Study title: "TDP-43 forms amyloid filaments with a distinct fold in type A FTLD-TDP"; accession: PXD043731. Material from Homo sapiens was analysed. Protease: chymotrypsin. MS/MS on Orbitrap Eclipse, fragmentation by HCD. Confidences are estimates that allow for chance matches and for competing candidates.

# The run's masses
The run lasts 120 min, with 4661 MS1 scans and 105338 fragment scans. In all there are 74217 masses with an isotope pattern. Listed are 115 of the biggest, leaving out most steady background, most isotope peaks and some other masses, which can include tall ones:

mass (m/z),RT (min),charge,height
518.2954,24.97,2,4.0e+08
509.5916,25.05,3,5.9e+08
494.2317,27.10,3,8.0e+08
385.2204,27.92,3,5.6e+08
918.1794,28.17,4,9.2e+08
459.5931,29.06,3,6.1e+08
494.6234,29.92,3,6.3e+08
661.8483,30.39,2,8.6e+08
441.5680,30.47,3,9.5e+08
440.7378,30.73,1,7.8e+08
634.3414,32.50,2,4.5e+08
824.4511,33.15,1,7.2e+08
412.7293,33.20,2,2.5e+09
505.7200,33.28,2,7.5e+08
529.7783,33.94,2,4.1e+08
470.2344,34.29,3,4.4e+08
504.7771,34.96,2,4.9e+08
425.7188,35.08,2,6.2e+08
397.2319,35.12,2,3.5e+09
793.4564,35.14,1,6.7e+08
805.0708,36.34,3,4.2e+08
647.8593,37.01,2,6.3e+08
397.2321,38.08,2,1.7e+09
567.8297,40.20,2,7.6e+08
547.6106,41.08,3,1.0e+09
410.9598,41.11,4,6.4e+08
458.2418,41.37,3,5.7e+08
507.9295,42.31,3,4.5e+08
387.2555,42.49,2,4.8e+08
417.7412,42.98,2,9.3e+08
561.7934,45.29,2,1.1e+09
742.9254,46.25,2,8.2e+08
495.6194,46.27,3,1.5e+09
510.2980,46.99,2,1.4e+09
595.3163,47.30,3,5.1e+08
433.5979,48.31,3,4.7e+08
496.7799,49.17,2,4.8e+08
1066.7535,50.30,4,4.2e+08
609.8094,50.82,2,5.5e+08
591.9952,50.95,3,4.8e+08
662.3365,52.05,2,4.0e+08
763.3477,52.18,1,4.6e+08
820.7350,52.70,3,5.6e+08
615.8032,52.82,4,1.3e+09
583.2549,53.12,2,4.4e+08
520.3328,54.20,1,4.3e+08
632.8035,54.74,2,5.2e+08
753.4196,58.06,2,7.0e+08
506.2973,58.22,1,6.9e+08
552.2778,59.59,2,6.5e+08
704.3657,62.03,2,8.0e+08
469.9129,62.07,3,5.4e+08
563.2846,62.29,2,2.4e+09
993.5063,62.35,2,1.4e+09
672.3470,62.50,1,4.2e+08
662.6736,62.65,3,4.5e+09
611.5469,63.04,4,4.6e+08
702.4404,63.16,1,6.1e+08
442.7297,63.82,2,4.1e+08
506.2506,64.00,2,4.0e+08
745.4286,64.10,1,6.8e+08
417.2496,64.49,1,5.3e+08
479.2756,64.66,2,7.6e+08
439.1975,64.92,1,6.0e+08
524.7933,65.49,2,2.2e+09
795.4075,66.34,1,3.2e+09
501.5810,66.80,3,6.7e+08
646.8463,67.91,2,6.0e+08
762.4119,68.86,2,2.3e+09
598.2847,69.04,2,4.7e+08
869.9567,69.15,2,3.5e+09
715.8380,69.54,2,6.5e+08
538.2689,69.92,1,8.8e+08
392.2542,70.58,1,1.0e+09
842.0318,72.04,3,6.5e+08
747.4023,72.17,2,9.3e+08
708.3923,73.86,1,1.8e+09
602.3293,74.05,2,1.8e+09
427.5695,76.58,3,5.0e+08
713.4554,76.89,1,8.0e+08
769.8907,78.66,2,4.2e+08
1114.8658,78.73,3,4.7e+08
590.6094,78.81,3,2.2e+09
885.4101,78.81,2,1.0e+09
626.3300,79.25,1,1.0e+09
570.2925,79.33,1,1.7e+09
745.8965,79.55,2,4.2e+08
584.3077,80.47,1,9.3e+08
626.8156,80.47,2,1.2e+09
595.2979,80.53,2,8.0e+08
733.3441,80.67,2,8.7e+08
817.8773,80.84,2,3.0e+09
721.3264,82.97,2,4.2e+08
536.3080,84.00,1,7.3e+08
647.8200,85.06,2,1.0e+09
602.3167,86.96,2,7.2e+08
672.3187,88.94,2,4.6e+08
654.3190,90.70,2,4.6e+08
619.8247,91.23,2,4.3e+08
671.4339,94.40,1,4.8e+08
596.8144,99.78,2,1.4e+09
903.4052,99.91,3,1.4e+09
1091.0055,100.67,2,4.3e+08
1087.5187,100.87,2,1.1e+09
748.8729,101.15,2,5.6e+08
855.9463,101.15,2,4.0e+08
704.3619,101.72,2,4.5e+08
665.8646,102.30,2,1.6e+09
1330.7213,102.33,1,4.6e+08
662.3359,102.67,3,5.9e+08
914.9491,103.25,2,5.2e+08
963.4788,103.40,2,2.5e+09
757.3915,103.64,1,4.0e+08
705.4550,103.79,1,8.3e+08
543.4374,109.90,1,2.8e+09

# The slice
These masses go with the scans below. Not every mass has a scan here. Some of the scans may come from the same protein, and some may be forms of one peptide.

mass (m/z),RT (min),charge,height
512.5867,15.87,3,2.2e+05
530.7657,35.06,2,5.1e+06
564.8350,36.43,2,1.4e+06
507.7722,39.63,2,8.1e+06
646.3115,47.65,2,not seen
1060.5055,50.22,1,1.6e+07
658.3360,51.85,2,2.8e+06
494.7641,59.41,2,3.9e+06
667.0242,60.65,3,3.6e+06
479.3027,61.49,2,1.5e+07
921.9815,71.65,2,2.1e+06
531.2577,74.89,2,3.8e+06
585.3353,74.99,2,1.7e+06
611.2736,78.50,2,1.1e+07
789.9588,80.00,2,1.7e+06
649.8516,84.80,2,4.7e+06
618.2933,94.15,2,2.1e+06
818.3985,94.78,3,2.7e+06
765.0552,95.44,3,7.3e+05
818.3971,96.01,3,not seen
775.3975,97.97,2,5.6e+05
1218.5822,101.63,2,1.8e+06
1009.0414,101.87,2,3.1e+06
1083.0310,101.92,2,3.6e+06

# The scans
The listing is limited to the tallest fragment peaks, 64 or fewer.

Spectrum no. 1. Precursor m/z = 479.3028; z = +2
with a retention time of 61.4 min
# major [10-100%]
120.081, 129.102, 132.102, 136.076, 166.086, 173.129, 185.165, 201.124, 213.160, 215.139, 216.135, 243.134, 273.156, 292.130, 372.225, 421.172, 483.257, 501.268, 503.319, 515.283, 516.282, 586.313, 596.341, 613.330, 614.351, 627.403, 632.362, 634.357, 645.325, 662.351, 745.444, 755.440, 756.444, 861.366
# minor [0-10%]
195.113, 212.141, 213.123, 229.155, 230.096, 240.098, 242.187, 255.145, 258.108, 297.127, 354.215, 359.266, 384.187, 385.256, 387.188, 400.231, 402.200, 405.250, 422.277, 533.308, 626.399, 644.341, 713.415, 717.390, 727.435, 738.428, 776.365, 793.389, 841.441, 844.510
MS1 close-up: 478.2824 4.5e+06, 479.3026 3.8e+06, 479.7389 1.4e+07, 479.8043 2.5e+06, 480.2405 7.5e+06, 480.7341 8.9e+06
Putative IDs:
* IVLEGSKVL - 99%
From: Citron Rho-interacting kinase (CIT, O14578)
Peak annotations:
- 132.10: y1
- 185.17: a2
- 213.16: b2
- 215.14: y4-17^2
- 255.15: int(GSK-18)
- 273.16: int(GSK)
- 359.27: y3
- 372.23: int(GSKV)
- 387.19: int(LEGS)
- 402.20: int(EGSK)
- 503.32: y5
- 614.35: y6-18
- 632.36: y6
- 727.44: b7
- 745.44: y7
- 844.51: y8
Likely interfering peptide: KLYQEMF (2+, m/z 479.74): y1 166.09, b2 242.19, y2 297.13, b3 405.25, b4 533.31, b5 662.35, b6 793.39

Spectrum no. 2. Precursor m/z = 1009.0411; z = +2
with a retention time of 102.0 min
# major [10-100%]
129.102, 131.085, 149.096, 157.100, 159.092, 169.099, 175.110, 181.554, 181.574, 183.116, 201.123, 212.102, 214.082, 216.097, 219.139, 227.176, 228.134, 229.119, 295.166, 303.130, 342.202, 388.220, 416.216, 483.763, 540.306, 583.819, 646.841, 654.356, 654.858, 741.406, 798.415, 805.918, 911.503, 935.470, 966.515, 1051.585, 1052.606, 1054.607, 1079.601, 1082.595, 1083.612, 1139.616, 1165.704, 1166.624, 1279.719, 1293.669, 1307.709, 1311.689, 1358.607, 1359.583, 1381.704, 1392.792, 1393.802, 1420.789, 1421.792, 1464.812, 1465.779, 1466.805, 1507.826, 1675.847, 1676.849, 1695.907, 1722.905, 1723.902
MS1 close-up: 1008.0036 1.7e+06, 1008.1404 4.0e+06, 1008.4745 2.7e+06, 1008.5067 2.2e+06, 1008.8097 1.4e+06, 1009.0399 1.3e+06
Putative IDs:
* LDIPNPRYLGPAISSGAIY - 99%
From: Citron Rho-interacting kinase (CIT, O14578)
Peak annotations:
- 201.12: a2
- 216.10: int(SGA)
- 229.12: b2
- 295.17: y2
- 303.13: int(SSGA)
- 342.20: b3
- 654.36: b12^2
- 654.86: b12^2 M+1
- 741.41: int(PNPRYL)
- 935.47: y10
- 1054.61: a9
- 1082.60: b9
- 1139.62: b10
- 1279.72: a12
- 1307.71: b12
- 1392.79: a13
- 1393.80: a13 M+1
- 1420.79: b13
- 1421.79: b13 M+1
- 1507.83: b14
- 1722.91: b17
- 1723.90: b17 M+1

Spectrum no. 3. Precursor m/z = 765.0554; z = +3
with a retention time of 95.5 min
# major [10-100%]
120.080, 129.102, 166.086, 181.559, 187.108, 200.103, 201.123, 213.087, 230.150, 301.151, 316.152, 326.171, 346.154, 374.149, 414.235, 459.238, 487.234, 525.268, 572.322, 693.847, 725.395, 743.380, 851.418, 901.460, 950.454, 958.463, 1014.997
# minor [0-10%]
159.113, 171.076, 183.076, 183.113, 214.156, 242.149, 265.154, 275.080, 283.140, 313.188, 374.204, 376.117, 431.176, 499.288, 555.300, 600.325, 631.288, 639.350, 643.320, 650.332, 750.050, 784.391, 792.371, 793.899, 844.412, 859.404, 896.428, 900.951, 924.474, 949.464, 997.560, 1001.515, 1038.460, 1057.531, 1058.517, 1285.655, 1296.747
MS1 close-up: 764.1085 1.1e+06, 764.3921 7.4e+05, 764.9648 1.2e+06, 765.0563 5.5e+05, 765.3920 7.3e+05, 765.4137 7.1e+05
Putative IDs:
* KDC(cam)QVIDGRNVTVTDVDIVF - 99%
From: Tubulin polymerization-promoting protein (TPPP, O94811)
Peak annotations:
- 120.08: imm(F)
- 166.09: y1
- 265.15: y2
- 316.15: b5^2
- 414.24: int(NVTV)
- 431.18: int(TDVD)
- 631.29: b5
- 643.32: b11^2
- 693.85: b12^2
- 743.38: b13^2
- 793.90: b14^2
- 851.42: b15^2
- 859.40: b7
- 900.95: b16^2
- 901.46: b16^2 M+1
- 949.46: b17-18^2
- 958.46: b17^2
- 1015.00: b18^2
- 1285.66: b11

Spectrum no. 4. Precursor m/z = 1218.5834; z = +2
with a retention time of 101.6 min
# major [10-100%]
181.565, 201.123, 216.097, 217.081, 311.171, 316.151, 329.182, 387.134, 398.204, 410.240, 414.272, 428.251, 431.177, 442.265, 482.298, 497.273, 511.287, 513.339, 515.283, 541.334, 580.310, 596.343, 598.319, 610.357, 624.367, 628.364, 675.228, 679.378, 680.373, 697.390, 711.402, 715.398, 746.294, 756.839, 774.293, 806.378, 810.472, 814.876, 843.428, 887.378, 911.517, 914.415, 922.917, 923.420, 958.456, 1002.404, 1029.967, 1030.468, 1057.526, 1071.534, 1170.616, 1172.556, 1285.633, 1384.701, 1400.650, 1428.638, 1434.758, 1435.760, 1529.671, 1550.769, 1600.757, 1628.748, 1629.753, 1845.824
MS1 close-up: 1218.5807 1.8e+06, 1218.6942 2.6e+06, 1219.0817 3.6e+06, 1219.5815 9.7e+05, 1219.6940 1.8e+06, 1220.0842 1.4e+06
Relative to scan 3, the neutral mass is about 143.01 Da heavier. Shifted by that mass, divided by the ion's charge: that scan's b5 to 774.29 (b6 here), b7 to 1002.40 (b8 here), b11 to 1428.64 (b12 here), b13^2 to 814.88 (b14^2 here), b15^2 to 922.92 (b16^2 here).
Putative IDs:
* C(pyrocam)KDC(cam)QVIDGRNVTVTDVDIVF - 70%
From: Tubulin polymerization-promoting protein (TPPP, O94811), if the peptide is right
Peak annotations:
- 316.15: int(VTD)
- 387.13: b3
- 431.18: int(TDVD)
- 675.23: b5
- 680.37: y12-18^2
- 746.29: a6
- 756.84: b13-17^2
- 774.29: b6
- 814.88: b14^2
- 887.38: b7
- 914.42: b16-17^2
- 922.92: b16^2
- 923.42: b16^2 M+1
- 1002.40: b8
- 1029.97: b18^2
- 1030.47: b18^2 M+1
- 1400.65: a12
- 1428.64: b12
- 1434.76: y13
- 1435.76: y13 M+1
- 1529.67: b13
- 1600.76: a14
- 1628.75: b14
- 1629.75: b14 M+1

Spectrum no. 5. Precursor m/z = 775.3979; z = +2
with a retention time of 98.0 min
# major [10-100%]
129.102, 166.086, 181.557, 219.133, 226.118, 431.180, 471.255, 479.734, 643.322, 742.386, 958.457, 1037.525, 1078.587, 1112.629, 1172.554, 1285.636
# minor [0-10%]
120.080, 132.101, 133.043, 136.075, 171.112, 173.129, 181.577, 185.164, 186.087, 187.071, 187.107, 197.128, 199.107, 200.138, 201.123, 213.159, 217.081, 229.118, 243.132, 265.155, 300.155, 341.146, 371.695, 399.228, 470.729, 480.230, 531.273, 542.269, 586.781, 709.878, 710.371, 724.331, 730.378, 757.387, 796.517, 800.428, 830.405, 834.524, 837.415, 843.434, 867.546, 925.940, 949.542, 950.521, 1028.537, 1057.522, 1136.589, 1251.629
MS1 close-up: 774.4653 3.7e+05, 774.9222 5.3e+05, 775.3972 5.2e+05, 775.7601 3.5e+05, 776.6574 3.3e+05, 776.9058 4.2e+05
Compared with scan 3, this peptide measures about 743.36 Da lighter. The peaks in common include that scan's y1 and y2. Shifted by that mass, divided by the ion's charge: that scan's b13^2 to 371.70 (b7^2 here), b15^2 to 479.73 (b9^2 here), b17^2 to 586.78 (b11^2 here).
Putative IDs:
* DGRNVTVTDVDIVF - 99%
From: Tubulin polymerization-promoting protein (TPPP, O94811)
Peak annotations:
- 120.08: imm(F)
- 166.09: y1
- 173.13: int(VT-28)
- 185.16: int(IV-28)
- 201.12: int(VT)
- 213.16: int(IV)
- 217.08: int(TD)
- 229.12: int(DI)
- 265.16: y2
- 371.70: b7^2
- 431.18: int(TDVD)
- 470.73: b9-18^2
- 479.73: b9^2
- 542.27: b5
- 586.78: b11^2
- 643.32: b6
- 742.39: b7
- 843.43: b8
- 958.46: b9
- 1057.52: b10
- 1172.55: b11
- 1285.64: b12

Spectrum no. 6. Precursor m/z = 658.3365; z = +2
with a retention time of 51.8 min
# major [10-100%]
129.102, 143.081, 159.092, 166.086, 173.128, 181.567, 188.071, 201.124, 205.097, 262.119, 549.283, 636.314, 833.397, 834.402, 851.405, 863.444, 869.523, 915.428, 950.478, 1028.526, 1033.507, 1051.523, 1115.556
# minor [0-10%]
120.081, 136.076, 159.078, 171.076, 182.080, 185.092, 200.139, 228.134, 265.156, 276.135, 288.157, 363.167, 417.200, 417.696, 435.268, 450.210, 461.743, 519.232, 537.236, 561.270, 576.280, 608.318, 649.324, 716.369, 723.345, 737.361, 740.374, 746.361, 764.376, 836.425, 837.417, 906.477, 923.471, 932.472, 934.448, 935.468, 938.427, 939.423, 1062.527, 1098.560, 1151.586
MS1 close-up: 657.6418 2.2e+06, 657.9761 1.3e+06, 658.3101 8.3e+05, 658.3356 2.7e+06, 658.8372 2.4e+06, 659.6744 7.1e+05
Putative IDs:
* TVSPNTHVSQVF - 99%
From: H(+)/Cl(-) exchange transporter 6 (CLCN6, P51797)
Peak annotations:
- 120.08: imm(F)
- 166.09: y1
- 173.13: a2
- 201.12: b2
- 265.16: y2
- 288.16: b3
- 450.21: int(PNTH)
- 549.28: y10-18^2
- 636.31: int(PNTHVS)
- 649.32: prec-18^2
- 716.37: y6
- 737.36: b7
- 836.43: b8
- 923.47: b9
- 1028.53: y9
- 1033.51: b10-18
- 1051.52: b10
- 1115.56: y10

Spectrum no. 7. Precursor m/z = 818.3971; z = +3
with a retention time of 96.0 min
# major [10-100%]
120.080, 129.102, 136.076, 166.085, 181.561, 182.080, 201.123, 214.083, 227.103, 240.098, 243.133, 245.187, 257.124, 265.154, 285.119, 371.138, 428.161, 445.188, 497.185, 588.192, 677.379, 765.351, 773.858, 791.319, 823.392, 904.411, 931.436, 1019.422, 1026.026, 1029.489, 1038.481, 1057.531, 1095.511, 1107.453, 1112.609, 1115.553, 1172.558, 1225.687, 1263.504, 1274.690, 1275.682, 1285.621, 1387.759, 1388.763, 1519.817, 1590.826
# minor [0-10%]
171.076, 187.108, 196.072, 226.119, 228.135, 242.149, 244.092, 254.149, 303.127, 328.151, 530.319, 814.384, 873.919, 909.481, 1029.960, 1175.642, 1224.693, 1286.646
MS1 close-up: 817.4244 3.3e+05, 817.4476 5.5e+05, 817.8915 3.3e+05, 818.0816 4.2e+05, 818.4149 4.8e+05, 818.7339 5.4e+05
Against scan 3, this peptide measures about 160.03 Da heavier. Shared peaks include scan 3's y1 and y2. Moved by the same mass, divided by the ion's charge: scan 3's b5 to 791.32 (b6 here), b7 to 1019.42 (b8 here), b12^2 to 773.86 (b13^2 here), b13^2 to 823.39 (b14^2 here), b14^2 to 873.92 (b15^2 here).
Putative IDs:
* C(cam)KDC(cam)QVIDGRNVTVTDVDIVF - 99%
From: Tubulin polymerization-promoting protein (TPPP, O94811)
Peak annotations:
- 120.08: imm(F)
- 166.09: y1
- 265.15: y2
- 765.35: b13-17^2
- 773.86: b13^2
- 791.32: b6
- 814.38: b14-18^2
- 823.39: b14^2
- 873.92: b15^2
- 904.41: b7
- 931.44: b16^2
- 1019.42: b8
- 1029.49: b18-18^2
- 1029.96: b18-17^2
- 1038.48: b18^2

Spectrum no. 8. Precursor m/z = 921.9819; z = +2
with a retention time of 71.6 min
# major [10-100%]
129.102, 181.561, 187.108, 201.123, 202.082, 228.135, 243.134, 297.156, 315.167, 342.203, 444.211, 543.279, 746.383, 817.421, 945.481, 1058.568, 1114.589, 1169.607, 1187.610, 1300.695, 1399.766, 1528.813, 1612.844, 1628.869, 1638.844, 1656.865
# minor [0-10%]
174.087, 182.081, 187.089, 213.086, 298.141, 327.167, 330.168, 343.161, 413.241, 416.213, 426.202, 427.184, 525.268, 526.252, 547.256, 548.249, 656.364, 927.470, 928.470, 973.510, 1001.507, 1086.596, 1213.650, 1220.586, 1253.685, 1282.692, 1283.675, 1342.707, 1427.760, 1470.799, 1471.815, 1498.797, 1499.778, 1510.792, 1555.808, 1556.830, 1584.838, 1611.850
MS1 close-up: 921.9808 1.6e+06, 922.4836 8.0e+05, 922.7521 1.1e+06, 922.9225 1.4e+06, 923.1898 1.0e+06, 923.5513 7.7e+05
Putative IDs:
* NSLEVIEIQARSSAGTPA - 99%
From: Citron Rho-interacting kinase (CIT, O14578)
Peak annotations:
- 174.09: a2
- 187.11: y2
- 201.12: int(SL)
- 202.08: b2
- 243.13: int(LE)
- 297.16: b3-18
- 298.14: b3-17
- 315.17: b3
- 327.17: y4-18
- 330.17: int(SLE)
- 342.20: int(LEV)
- 416.21: y5
- 426.20: b4-18
- 427.18: b4-17
- 444.21: b4
- 525.27: b5-18
- 526.25: b5-17
- 543.28: b5
- 656.36: b6
- 746.38: y8
- 817.42: y9
- 927.47: y10-18
- 928.47: y10-18 M+1
- 945.48: y10
- 1058.57: y11
- 1169.61: y12-18
- 1187.61: y12
- 1253.69: b11
- 1282.69: y13-18
- 1283.68: y13-17
- 1300.70: y13
- 1399.77: y14
- 1427.76: b13
- 1470.80: a14
- 1498.80: b14
- 1510.79: y15-18
- 1528.81: y15
- 1555.81: b15
- 1628.87: a16
- 1638.84: b16-18
- 1656.87: b16

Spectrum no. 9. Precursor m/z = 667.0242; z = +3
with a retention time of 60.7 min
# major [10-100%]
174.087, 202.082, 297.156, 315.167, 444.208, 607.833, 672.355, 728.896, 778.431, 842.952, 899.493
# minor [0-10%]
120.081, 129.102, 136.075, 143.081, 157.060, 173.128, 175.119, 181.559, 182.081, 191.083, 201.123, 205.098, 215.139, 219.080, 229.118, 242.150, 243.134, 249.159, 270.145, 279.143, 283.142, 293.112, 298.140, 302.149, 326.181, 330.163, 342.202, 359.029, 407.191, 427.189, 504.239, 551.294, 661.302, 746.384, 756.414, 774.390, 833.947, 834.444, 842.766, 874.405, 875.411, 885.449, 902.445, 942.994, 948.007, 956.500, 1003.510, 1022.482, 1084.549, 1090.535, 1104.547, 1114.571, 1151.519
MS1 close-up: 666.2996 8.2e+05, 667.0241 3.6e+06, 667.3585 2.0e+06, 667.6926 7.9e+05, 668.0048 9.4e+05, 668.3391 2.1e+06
Against scan 8, this peptide measures about 156.10 Da heavier. Recurring here: that scan's b2, b3 and b4.
Putative IDs:
* NSLEVIEIQARSSAGTPAR - 99%
From: Citron Rho-interacting kinase (CIT, O14578)
Peak annotations:
- 173.13: int(SL-28)
- 174.09: a2
- 175.12: y1
- 201.12: int(SL)
- 202.08: b2
- 215.14: int(LE-28)
- 229.12: int(EV)
- 242.15: int(IQ)
- 243.13: int(LE)
- 270.15: int(TPA)
- 297.16: b3-18
- 298.14: b3-17
- 315.17: b3
- 326.18: y3-17
- 330.16: int(SLE)
- 342.20: int(LEV)
- 444.21: b4
- 551.29: y11^2
- 607.83: y12^2
- 672.36: y13^2
- 728.90: y14^2
- 746.38: y8
- 778.43: y15^2
- 833.95: y16-18^2
- 834.44: y16-17^2
- 842.95: y16^2
- 885.45: y9-17
- 899.49: y17^2
- 1084.55: y11-17

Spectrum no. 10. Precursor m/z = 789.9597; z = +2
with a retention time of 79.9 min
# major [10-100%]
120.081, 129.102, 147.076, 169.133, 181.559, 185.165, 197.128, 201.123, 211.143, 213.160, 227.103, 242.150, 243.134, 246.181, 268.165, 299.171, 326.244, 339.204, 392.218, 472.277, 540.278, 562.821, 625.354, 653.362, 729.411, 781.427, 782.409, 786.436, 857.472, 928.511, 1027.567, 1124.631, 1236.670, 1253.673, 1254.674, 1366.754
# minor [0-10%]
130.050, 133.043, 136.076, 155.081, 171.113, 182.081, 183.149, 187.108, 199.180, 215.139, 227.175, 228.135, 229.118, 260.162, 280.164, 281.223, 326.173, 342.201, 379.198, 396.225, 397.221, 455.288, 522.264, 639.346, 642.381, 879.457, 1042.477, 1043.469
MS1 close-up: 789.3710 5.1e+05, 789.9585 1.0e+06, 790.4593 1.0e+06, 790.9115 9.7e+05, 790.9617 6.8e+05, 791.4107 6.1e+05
Putative IDs:
* VLIEPVAAGSGIPEVK - 99%
From: H(+)/Cl(-) exchange transporter 6 (CLCN6, P51797)
Peak annotations:
- 129.10: y1-18
- 169.13: int(PV-28)
- 171.11: int(VA)
- 183.15: int(IP-28)
- 185.17: a2
- 197.13: int(PV)
- 199.18: int(LI-28)
- 201.12: int(EV-28)
- 211.14: int(IP)
- 213.16: b2
- 215.14: int(IE-28)
- 227.10: int(EP)
- 227.18: int(LI)
- 229.12: int(EV)
- 242.15: int(VAA)
- 243.13: int(IE)
- 246.18: y2
- 268.17: int(PVA)
- 299.17: int(VAAG)
- 326.17: int(EPV)
- 326.24: b3
- 339.20: int(PVAA)
- 396.23: int(PVAAG)
- 455.29: b4
- 472.28: y4
- 562.82: y12^2
- 625.35: y6-17
- 642.38: y6
- 729.41: y7
- 786.44: y8
- 857.47: y9
- 928.51: y10
- 1124.63: y12
- 1253.67: y13
- 1254.67: y13 M+1
- 1366.75: y14

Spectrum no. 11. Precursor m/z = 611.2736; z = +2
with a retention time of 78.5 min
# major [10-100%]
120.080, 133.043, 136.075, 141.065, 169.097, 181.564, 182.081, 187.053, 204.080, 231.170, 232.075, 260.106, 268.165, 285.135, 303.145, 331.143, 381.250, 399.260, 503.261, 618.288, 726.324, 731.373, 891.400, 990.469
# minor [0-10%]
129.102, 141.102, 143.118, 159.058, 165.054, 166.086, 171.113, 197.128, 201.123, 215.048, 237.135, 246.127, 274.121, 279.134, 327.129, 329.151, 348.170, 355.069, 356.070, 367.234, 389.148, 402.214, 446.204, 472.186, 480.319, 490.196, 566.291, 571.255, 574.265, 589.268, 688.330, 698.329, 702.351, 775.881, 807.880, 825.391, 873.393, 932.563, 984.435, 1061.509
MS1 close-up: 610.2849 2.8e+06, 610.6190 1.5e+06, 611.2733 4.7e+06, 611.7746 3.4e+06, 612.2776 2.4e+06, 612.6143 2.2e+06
Putative IDs:
* C(cam)AVC(cam)LDTVHF - 99%
From: Citron Rho-interacting kinase (CIT, O14578)
Peak annotations:
- 120.08: imm(F)
- 133.04: a1
- 143.12: int(AV-28)
- 166.09: y1
- 171.11: int(AV)
- 201.12: int(TV)
- 204.08: a2
- 232.08: b2
- 237.14: int(VH)
- 246.13: int(C(cam)L-28)
- 260.11: int(VC(cam))
- 274.12: int(C(cam)L)
- 285.14: y2-18
- 303.15: y2
- 331.14: b3
- 389.15: int(C(cam)LD)
- 402.21: y3
- 446.20: y7^2
- 490.20: int(C(cam)LDT)
- 503.26: y4
- 618.29: y5
- 731.37: y6
- 873.39: y7-18
- 891.40: y7
- 990.47: y8
- 1061.51: y9

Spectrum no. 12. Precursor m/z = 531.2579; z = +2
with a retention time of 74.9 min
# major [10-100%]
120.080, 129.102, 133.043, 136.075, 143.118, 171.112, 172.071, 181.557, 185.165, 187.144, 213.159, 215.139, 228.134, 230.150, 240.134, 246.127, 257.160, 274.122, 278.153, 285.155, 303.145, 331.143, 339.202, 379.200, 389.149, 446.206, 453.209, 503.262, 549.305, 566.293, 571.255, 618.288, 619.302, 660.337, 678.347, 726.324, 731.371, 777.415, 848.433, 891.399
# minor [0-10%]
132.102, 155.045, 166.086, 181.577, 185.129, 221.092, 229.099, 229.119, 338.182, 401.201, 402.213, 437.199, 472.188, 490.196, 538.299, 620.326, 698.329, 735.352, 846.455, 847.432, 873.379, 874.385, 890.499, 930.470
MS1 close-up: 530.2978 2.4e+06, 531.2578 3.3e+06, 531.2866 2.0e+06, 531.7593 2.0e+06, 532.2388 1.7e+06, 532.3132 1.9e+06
Relative to scan 11, this peptide measures about 160.03 Da lighter. Recurring here: scan 11's y1, y2, y3, y4, y5, y6, y7 and y7^2. Shifted by that mass: scan 11's b3 to 171.11 (b2 here).
Putative IDs:
* AVC(cam)LDTVHF - 99%
From: Citron Rho-interacting kinase (CIT, O14578)
Peak annotations:
- 120.08: imm(F)
- 133.04: imm(C(cam))
- 143.12: a2
- 166.09: y1
- 171.11: b2
- 303.15: y2
- 331.14: b3
- 338.18: int(TVH)
- 389.15: int(C(cam)LD)
- 402.21: y3
- 437.20: y7-18^2
- 446.21: y7^2
- 453.21: int(DTVH)
- 490.20: int(C(cam)LDT)
- 503.26: y4
- 618.29: y5
- 731.37: y6
- 891.40: y7

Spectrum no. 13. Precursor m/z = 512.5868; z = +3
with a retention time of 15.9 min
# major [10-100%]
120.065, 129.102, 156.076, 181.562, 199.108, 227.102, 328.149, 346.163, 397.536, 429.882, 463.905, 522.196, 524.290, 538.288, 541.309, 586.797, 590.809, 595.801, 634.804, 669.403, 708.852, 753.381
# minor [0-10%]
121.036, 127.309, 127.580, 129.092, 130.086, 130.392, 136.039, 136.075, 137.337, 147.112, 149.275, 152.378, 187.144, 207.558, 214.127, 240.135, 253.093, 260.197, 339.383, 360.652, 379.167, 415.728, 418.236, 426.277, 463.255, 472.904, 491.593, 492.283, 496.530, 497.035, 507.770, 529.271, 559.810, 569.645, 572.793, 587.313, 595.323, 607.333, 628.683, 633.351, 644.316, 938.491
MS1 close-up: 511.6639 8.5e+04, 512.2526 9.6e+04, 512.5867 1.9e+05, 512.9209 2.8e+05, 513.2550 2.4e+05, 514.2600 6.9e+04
Putative IDs:
* GRIVDKPGDHDPET - 99%
From: CCA tRNA nucleotidyltransferase 1, mitochondrial (TRNT1, Q96Q11)
Peak annotations:
- 120.07: y1
- 214.13: b2
- 328.15: y3-18
- 346.16: y3
- 426.28: b4
- 522.20: int(PGDHD)
- 524.29: b5-17
- 529.27: b10-18^2
- 538.29: b10^2
- 541.31: b5
- 586.80: b11-18^2
- 595.80: b11^2
- 644.32: b12^2
- 669.40: b6
- 708.85: b13^2
- 938.49: b9

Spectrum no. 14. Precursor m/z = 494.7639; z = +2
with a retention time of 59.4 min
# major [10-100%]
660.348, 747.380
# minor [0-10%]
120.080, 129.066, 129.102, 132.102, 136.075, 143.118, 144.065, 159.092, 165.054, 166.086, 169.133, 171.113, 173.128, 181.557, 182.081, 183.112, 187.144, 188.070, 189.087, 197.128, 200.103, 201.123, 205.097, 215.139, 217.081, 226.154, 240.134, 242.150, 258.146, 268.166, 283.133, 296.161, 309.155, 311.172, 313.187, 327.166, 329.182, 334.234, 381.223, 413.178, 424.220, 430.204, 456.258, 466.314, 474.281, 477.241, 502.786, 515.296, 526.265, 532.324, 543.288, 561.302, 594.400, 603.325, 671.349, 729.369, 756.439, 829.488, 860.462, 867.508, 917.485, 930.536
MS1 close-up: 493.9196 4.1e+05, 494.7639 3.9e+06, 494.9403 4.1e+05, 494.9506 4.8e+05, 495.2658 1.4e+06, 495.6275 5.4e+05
Putative IDs:
* AGISGERIW - 99%
From: CCA tRNA nucleotidyltransferase 1, mitochondrial (TRNT1, Q96Q11)
Peak annotations:
- 129.07: b2
- 143.12: int(GI-28)
- 159.09: imm(W)
- 171.11: int(GI)
- 173.13: int(IS-28)
- 183.11: int(IS-18)
- 201.12: int(IS)
- 205.10: y1
- 240.13: int(GIS-18)
- 242.15: b3
- 258.15: int(GIS)
- 311.17: b4-18
- 329.18: b4
- 430.20: int(SGER)
- 456.26: int(GERI)
- 474.28: y3
- 603.33: y4
- 660.35: y5
- 671.35: b7
- 729.37: y6-18
- 747.38: y6
- 860.46: y7
- 917.49: y8

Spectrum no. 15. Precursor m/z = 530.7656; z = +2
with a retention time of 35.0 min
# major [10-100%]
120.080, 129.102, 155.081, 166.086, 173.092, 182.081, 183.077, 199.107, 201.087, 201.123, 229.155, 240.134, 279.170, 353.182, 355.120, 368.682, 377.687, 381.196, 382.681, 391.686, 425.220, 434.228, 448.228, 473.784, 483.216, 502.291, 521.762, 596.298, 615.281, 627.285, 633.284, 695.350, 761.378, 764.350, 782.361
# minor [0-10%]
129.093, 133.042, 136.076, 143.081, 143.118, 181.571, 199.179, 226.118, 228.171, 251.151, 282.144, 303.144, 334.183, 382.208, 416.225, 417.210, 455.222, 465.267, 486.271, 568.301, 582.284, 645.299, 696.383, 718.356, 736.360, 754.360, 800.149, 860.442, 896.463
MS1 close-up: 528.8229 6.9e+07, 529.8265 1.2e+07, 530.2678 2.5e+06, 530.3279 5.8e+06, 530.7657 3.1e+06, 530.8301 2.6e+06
Putative IDs:
* EAVKGC(cam)HLF - 99%
From: Citron Rho-interacting kinase (CIT, O14578)
Peak annotations:
- 120.08: imm(F)
- 133.04: imm(C(cam))
- 166.09: y1
- 173.09: a2
- 183.08: b2-18
- 201.09: b2
- 279.17: y2
- 282.14: b3-18
- 355.12: int(GC(cam)H)
- 381.20: y6^2
- 382.68: b7-18^2
- 391.69: b7^2
- 416.23: y3
- 448.23: b8^2
- 483.22: int(KGC(cam)H)
- 521.76: prec-18^2
- 627.29: b6-18
- 633.28: y5
- 645.30: b6
- 761.38: y6
- 764.35: b7-18
- 782.36: b7
- 860.44: y7

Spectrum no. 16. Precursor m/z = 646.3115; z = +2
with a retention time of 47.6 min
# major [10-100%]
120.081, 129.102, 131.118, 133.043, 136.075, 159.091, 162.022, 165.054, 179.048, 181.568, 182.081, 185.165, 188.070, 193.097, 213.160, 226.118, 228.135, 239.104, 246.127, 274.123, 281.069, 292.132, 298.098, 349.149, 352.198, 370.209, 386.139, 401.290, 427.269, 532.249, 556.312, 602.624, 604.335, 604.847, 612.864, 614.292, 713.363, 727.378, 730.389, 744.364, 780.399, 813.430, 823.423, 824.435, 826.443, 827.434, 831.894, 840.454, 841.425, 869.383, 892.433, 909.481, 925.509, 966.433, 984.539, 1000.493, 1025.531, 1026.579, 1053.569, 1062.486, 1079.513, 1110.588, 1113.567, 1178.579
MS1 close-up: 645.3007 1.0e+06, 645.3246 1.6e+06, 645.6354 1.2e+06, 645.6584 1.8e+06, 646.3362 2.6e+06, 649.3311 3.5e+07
Putative IDs:
* GAGKIENGLC(cam)IC(cam) - 90%
From: Citron Rho-interacting kinase (CIT, O14578)
Peak annotations:
- 133.04: imm(C(cam))
- 179.05: y1
- 274.12: y2-18
- 292.13: y2
- 427.27: b5
- 556.31: b6
- 727.38: b8
- 823.42: b9-17
- 840.45: b9
- 1000.49: b10
- 1113.57: b11

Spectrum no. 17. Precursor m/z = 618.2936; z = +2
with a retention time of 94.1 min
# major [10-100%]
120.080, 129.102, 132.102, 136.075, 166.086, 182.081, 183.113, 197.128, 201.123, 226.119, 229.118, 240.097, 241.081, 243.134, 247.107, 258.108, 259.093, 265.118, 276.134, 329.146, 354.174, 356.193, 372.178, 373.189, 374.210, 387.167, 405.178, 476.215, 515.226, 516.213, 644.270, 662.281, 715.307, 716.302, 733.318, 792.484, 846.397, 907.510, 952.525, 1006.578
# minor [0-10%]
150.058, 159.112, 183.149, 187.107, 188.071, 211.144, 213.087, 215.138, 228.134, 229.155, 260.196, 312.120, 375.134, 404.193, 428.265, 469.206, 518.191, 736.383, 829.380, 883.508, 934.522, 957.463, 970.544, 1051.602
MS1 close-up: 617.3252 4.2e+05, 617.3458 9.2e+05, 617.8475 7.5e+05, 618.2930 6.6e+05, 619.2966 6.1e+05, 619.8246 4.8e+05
Putative IDs:
* EQFQEALEEL - 99%
From: Tubulin polymerization-promoting protein (TPPP, O94811)
Peak annotations:
- 120.08: imm(F)
- 132.10: y1
- 240.10: b2-18
- 241.08: b2-17
- 243.13: y2-18
- 258.11: b2
- 259.09: int(EE)
- 276.13: int(QF)
- 329.15: int(QEA)
- 372.18: y3-18
- 387.17: b3-18
- 404.19: int(QFQ)
- 405.18: b3
- 476.22: int(FQEA)
- 515.23: b4-18
- 516.21: b4-17
- 644.27: b5-18
- 662.28: b5
- 715.31: b6-18
- 716.30: b6-17
- 733.32: b6
- 829.38: b7-17
- 846.40: b7

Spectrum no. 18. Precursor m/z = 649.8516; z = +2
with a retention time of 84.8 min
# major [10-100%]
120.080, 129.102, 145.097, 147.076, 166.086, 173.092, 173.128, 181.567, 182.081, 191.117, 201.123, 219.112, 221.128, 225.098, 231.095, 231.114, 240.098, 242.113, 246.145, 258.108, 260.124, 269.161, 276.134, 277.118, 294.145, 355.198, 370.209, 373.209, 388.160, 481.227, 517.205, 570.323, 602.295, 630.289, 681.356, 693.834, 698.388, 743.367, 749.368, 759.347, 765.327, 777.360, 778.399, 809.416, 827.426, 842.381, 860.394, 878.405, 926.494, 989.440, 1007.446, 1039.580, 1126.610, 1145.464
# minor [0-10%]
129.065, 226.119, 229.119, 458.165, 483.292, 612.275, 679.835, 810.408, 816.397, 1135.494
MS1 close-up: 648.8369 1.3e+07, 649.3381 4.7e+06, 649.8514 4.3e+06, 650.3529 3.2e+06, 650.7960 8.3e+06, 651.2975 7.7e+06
Putative IDs:
* TASIVEQSLTHL - 99%
From: Dynein light chain Tctex-type 3 (DYNLT3, P51808)
Peak annotations:
- 145.10: a2
- 173.09: b2
- 242.11: b3-18
- 260.12: b3
- 269.16: y2
- 355.20: b4-18
- 370.21: y3
- 373.21: b4
- 483.29: y4
- 570.32: y5
- 681.36: y6-17
- 698.39: y6
- 809.42: y7-18
- 827.43: y7
- 926.49: y8
- 1039.58: y9
- 1126.61: y10
Likely interfering peptide: SHYEIFTEQF (2+, m/z 650.80): y1 166.09, b2 225.10, y2 294.15, b3 388.16, b4 517.21, b5 630.29, b6 777.36, b7 878.41, b8 1007.45

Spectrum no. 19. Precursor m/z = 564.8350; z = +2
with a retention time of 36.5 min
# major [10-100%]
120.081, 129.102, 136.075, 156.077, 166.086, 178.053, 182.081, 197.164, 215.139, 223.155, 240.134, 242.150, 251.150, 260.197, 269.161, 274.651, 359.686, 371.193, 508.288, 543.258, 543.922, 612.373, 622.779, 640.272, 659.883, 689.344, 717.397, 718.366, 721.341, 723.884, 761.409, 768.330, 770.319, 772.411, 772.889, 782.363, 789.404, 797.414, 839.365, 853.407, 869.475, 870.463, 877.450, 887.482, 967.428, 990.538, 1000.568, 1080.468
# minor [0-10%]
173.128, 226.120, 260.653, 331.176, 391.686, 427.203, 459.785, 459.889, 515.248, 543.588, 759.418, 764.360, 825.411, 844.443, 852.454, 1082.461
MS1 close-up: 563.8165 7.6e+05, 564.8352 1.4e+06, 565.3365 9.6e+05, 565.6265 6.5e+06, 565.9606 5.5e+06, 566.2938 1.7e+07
Putative IDs:
* KIQELQEKL - 75%
* KLQLEQEKL - 15%
More than one sequence is compatible with the scan.
From: Citron Rho-interacting kinase (CIT, O14578), if the peptide is right
Peak annotations under the best match:
- 260.20: y2
- 612.37: b5
- 759.42: y6
- 852.45: b7-17
- 869.48: b7
- 870.46: y7-17
- 887.48: y7
- 1000.57: y8

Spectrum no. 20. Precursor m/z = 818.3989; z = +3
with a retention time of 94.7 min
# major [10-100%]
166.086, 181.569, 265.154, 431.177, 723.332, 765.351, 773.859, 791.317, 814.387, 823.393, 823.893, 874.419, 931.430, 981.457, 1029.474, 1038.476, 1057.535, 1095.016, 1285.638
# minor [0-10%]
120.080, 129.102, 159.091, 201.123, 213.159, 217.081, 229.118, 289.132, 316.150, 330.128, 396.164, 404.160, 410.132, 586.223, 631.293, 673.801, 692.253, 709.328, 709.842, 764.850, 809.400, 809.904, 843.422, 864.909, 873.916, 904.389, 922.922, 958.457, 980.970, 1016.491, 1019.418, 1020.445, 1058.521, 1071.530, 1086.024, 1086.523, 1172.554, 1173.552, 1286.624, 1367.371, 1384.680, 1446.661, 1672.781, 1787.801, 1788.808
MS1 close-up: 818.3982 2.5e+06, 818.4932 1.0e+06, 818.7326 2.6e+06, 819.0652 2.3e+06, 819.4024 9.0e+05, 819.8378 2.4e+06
The same precursor as scan 7. The peaks in common include that scan's b8, b13^2, b14^2, b15^2, b16^2, b18^2, y1 and y2.
Putative IDs:
* C(cam)KDC(cam)QVIDGRNVTVTDVDIVF - 99%
From: Tubulin polymerization-promoting protein (TPPP, O94811)
Peak annotations:
- 120.08: imm(F)
- 166.09: y1
- 201.12: int(VT)
- 213.16: int(VI)
- 217.08: int(TD)
- 229.12: int(ID)
- 265.15: y2
- 289.13: b2
- 316.15: int(VTD)
- 330.13: int(DVD)
- 396.16: b6^2
- 404.16: b3
- 431.18: int(TDVD)
- 673.80: b11^2
- 692.25: b5
- 723.33: b12^2
- 764.85: b13-18^2
- 765.35: b13-17^2
- 773.86: b13^2
- 791.32: b6
- 814.39: b14-18^2
- 823.39: b14^2
- 823.89: b14^2 M+1
- 864.91: b15-18^2
- 873.92: b15^2
- 874.42: b15^2 M+1
- 904.39: b7
- 922.92: b16-17^2
- 931.43: b16^2
- 980.97: b17^2
- 1019.42: b8
- 1029.47: b18-18^2
- 1038.48: b18^2
- 1086.02: b19-18^2
- 1086.52: b19-17^2
- 1095.02: b19^2

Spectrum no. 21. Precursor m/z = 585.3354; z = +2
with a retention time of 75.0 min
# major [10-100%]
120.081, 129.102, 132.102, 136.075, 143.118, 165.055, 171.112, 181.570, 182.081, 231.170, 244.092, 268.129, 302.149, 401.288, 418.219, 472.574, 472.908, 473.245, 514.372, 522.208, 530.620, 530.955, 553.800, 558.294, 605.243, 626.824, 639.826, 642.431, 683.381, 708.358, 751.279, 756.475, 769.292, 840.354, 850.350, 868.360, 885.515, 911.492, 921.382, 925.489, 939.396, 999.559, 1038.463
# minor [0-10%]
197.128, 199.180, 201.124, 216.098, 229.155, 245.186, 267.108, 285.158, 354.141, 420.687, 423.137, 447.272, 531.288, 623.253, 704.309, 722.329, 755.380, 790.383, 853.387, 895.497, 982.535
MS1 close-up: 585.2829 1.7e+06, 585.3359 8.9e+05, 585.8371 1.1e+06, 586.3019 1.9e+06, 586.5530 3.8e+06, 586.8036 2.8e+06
Putative IDs:
* GLNENQLRIL - 99%
From: Zinc finger CCCH-type antiviral protein 1-like (ZC3HAV1L, Q96H79)
Peak annotations:
- 132.10: y1
- 143.12: a2
- 171.11: b2
- 245.19: y2
- 268.13: b3-17
- 285.16: b3
- 401.29: y3
- 514.37: y4
- 642.43: y5
- 756.48: y6
- 885.52: y7
- 925.49: b8
- 982.54: y8-17
- 999.56: y8
Likely interfering peptide: EHSWGDGVAVL (2+, m/z 585.28): y2 231.17, b2 267.11, b3 354.14, b7 769.29, b8 868.36, b9 939.40, b10 1038.46

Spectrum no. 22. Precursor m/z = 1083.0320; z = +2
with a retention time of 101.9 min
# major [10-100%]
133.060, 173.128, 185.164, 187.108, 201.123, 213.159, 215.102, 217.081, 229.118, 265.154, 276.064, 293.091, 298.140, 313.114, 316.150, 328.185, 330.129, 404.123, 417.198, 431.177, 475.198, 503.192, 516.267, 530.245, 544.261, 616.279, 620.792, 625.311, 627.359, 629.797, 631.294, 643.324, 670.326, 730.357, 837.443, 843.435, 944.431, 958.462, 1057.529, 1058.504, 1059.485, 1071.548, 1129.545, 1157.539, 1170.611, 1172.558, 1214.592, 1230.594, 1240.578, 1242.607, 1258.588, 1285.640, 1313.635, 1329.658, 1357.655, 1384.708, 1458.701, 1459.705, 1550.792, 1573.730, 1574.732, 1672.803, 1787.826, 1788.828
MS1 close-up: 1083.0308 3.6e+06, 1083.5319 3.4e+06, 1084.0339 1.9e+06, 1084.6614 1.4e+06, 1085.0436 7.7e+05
Relative to scan 3, the neutral mass is about 128.09 Da lighter. The peaks in common include scan 3's y2. Shifted by that mass, divided by the ion's charge: that scan's b5 to 503.19 (b4 here), b11 to 1157.54 (b10 here), b12^2 to 629.80 (b11^2 here).
Putative IDs:
* DC(cam)QVIDGRNVTVTDVDIVF - 99%
From: Tubulin polymerization-promoting protein (TPPP, O94811)
Peak annotations:
- 265.15: y2
- 276.06: b2
- 298.14: int(VTD-18)
- 316.15: int(VTD)
- 328.19: int(VID)
- 330.13: int(DVD)
- 404.12: b3
- 417.20: int(TVTD)
- 431.18: int(TDVD)
- 475.20: a4
- 503.19: b4
- 616.28: b5
- 620.79: b11-18^2
- 629.80: b11^2
- 670.33: b12-18^2
- 944.43: b8
- 1129.55: a10
- 1157.54: b10
- 1230.59: a11
- 1240.58: b11-18
- 1258.59: b11
- 1329.66: a12
- 1357.66: b12
- 1458.70: b13
- 1459.71: b13 M+1
- 1573.73: b14
- 1574.73: b14 M+1
- 1672.80: b15
- 1787.83: b16
- 1788.83: b16 M+1

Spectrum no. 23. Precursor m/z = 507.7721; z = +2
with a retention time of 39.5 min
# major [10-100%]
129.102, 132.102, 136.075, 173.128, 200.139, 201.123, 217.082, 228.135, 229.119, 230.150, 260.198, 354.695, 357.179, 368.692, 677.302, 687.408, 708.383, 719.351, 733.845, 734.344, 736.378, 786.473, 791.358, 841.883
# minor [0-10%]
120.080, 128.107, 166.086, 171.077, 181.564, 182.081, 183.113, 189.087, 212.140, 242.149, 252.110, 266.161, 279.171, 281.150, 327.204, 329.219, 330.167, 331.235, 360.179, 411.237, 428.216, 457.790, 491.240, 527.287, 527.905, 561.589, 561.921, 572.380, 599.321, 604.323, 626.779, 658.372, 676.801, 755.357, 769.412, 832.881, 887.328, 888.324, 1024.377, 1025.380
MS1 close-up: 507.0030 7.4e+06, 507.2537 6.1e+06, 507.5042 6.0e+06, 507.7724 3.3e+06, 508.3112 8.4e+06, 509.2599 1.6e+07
Putative IDs:
* DLQKNHIF - 99%
From: Citron Rho-interacting kinase (CIT, O14578)
Peak annotations:
- 120.08: imm(F)
- 166.09: y1
- 201.12: a2
- 229.12: b2
- 279.17: y2
- 357.18: b3
- 360.18: b6-17^2
- 368.69: b6^2
- 599.32: b5
- 658.37: y5
- 708.38: a6
- 719.35: b6-17
- 736.38: b6
- 769.41: y6-17

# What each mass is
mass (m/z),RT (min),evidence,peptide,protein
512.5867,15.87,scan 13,GRIVDKPGDHDPET,TRNT1
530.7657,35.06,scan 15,EAVKGC(cam)HLF,CIT
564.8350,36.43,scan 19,KIQELQEKL (uncertain),"CIT, if the peptide is right"
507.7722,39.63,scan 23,DLQKNHIF,CIT
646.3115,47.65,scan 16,GAGKIENGLC(cam)IC(cam),CIT
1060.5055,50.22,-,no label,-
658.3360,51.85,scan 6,TVSPNTHVSQVF,CLCN6
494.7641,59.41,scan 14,AGISGERIW,TRNT1
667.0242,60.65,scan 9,NSLEVIEIQARSSAGTPAR,CIT
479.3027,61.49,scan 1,IVLEGSKVL,CIT
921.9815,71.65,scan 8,NSLEVIEIQARSSAGTPA,CIT
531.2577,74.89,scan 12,AVC(cam)LDTVHF,CIT
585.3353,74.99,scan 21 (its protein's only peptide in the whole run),GLNENQLRIL,ZC3HAV1L (rests on one peptide)
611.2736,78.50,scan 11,C(cam)AVC(cam)LDTVHF,CIT
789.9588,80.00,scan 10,VLIEPVAAGSGIPEVK,CLCN6
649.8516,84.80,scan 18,TASIVEQSLTHL,DYNLT3
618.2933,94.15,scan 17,EQFQEALEEL,TPPP
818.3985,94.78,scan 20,C(cam)KDC(cam)QVIDGRNVTVTDVDIVF,TPPP
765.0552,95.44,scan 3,KDC(cam)QVIDGRNVTVTDVDIVF,TPPP
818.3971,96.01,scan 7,C(cam)KDC(cam)QVIDGRNVTVTDVDIVF,TPPP
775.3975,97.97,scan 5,DGRNVTVTDVDIVF,TPPP
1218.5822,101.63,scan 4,C(pyrocam)KDC(cam)QVIDGRNVTVTDVDIVF (uncertain),"TPPP, if the peptide is right"
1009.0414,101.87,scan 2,LDIPNPRYLGPAISSGAIY,CIT
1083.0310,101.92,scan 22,DC(cam)QVIDGRNVTVTDVDIVF,TPPP

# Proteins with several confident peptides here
- Scans 1, 2, 8, 9, 11, 12, 15, 16 and 23: 9 peptides of Citron Rho-interacting kinase (CIT, O14578). These scans cover residues 1164-1171, 1376-1385, 1468-1476, 1683-1703, 1845-1863 and 1866-1884 of its 2027 residues. Scan 19 may belong here too.
- Scans 3, 5, 7, 17, 20 and 22: 5 peptides of Tubulin polymerization-promoting protein (TPPP, O94811). These scans cover residues 80-100 and 114-123 of its 219 residues. Scan 4 may belong here too.
- Scans 6 and 10: 2 peptides of H(+)/Cl(-) exchange transporter 6 (CLCN6, P51797). These scans cover residues 148-163 and 813-824 of its 869 residues.
- Scans 13 and 14: 2 peptides of CCA tRNA nucleotidyltransferase 1, mitochondrial (TRNT1, Q96Q11). These scans cover residues 206-219 and 231-239 of its 434 residues.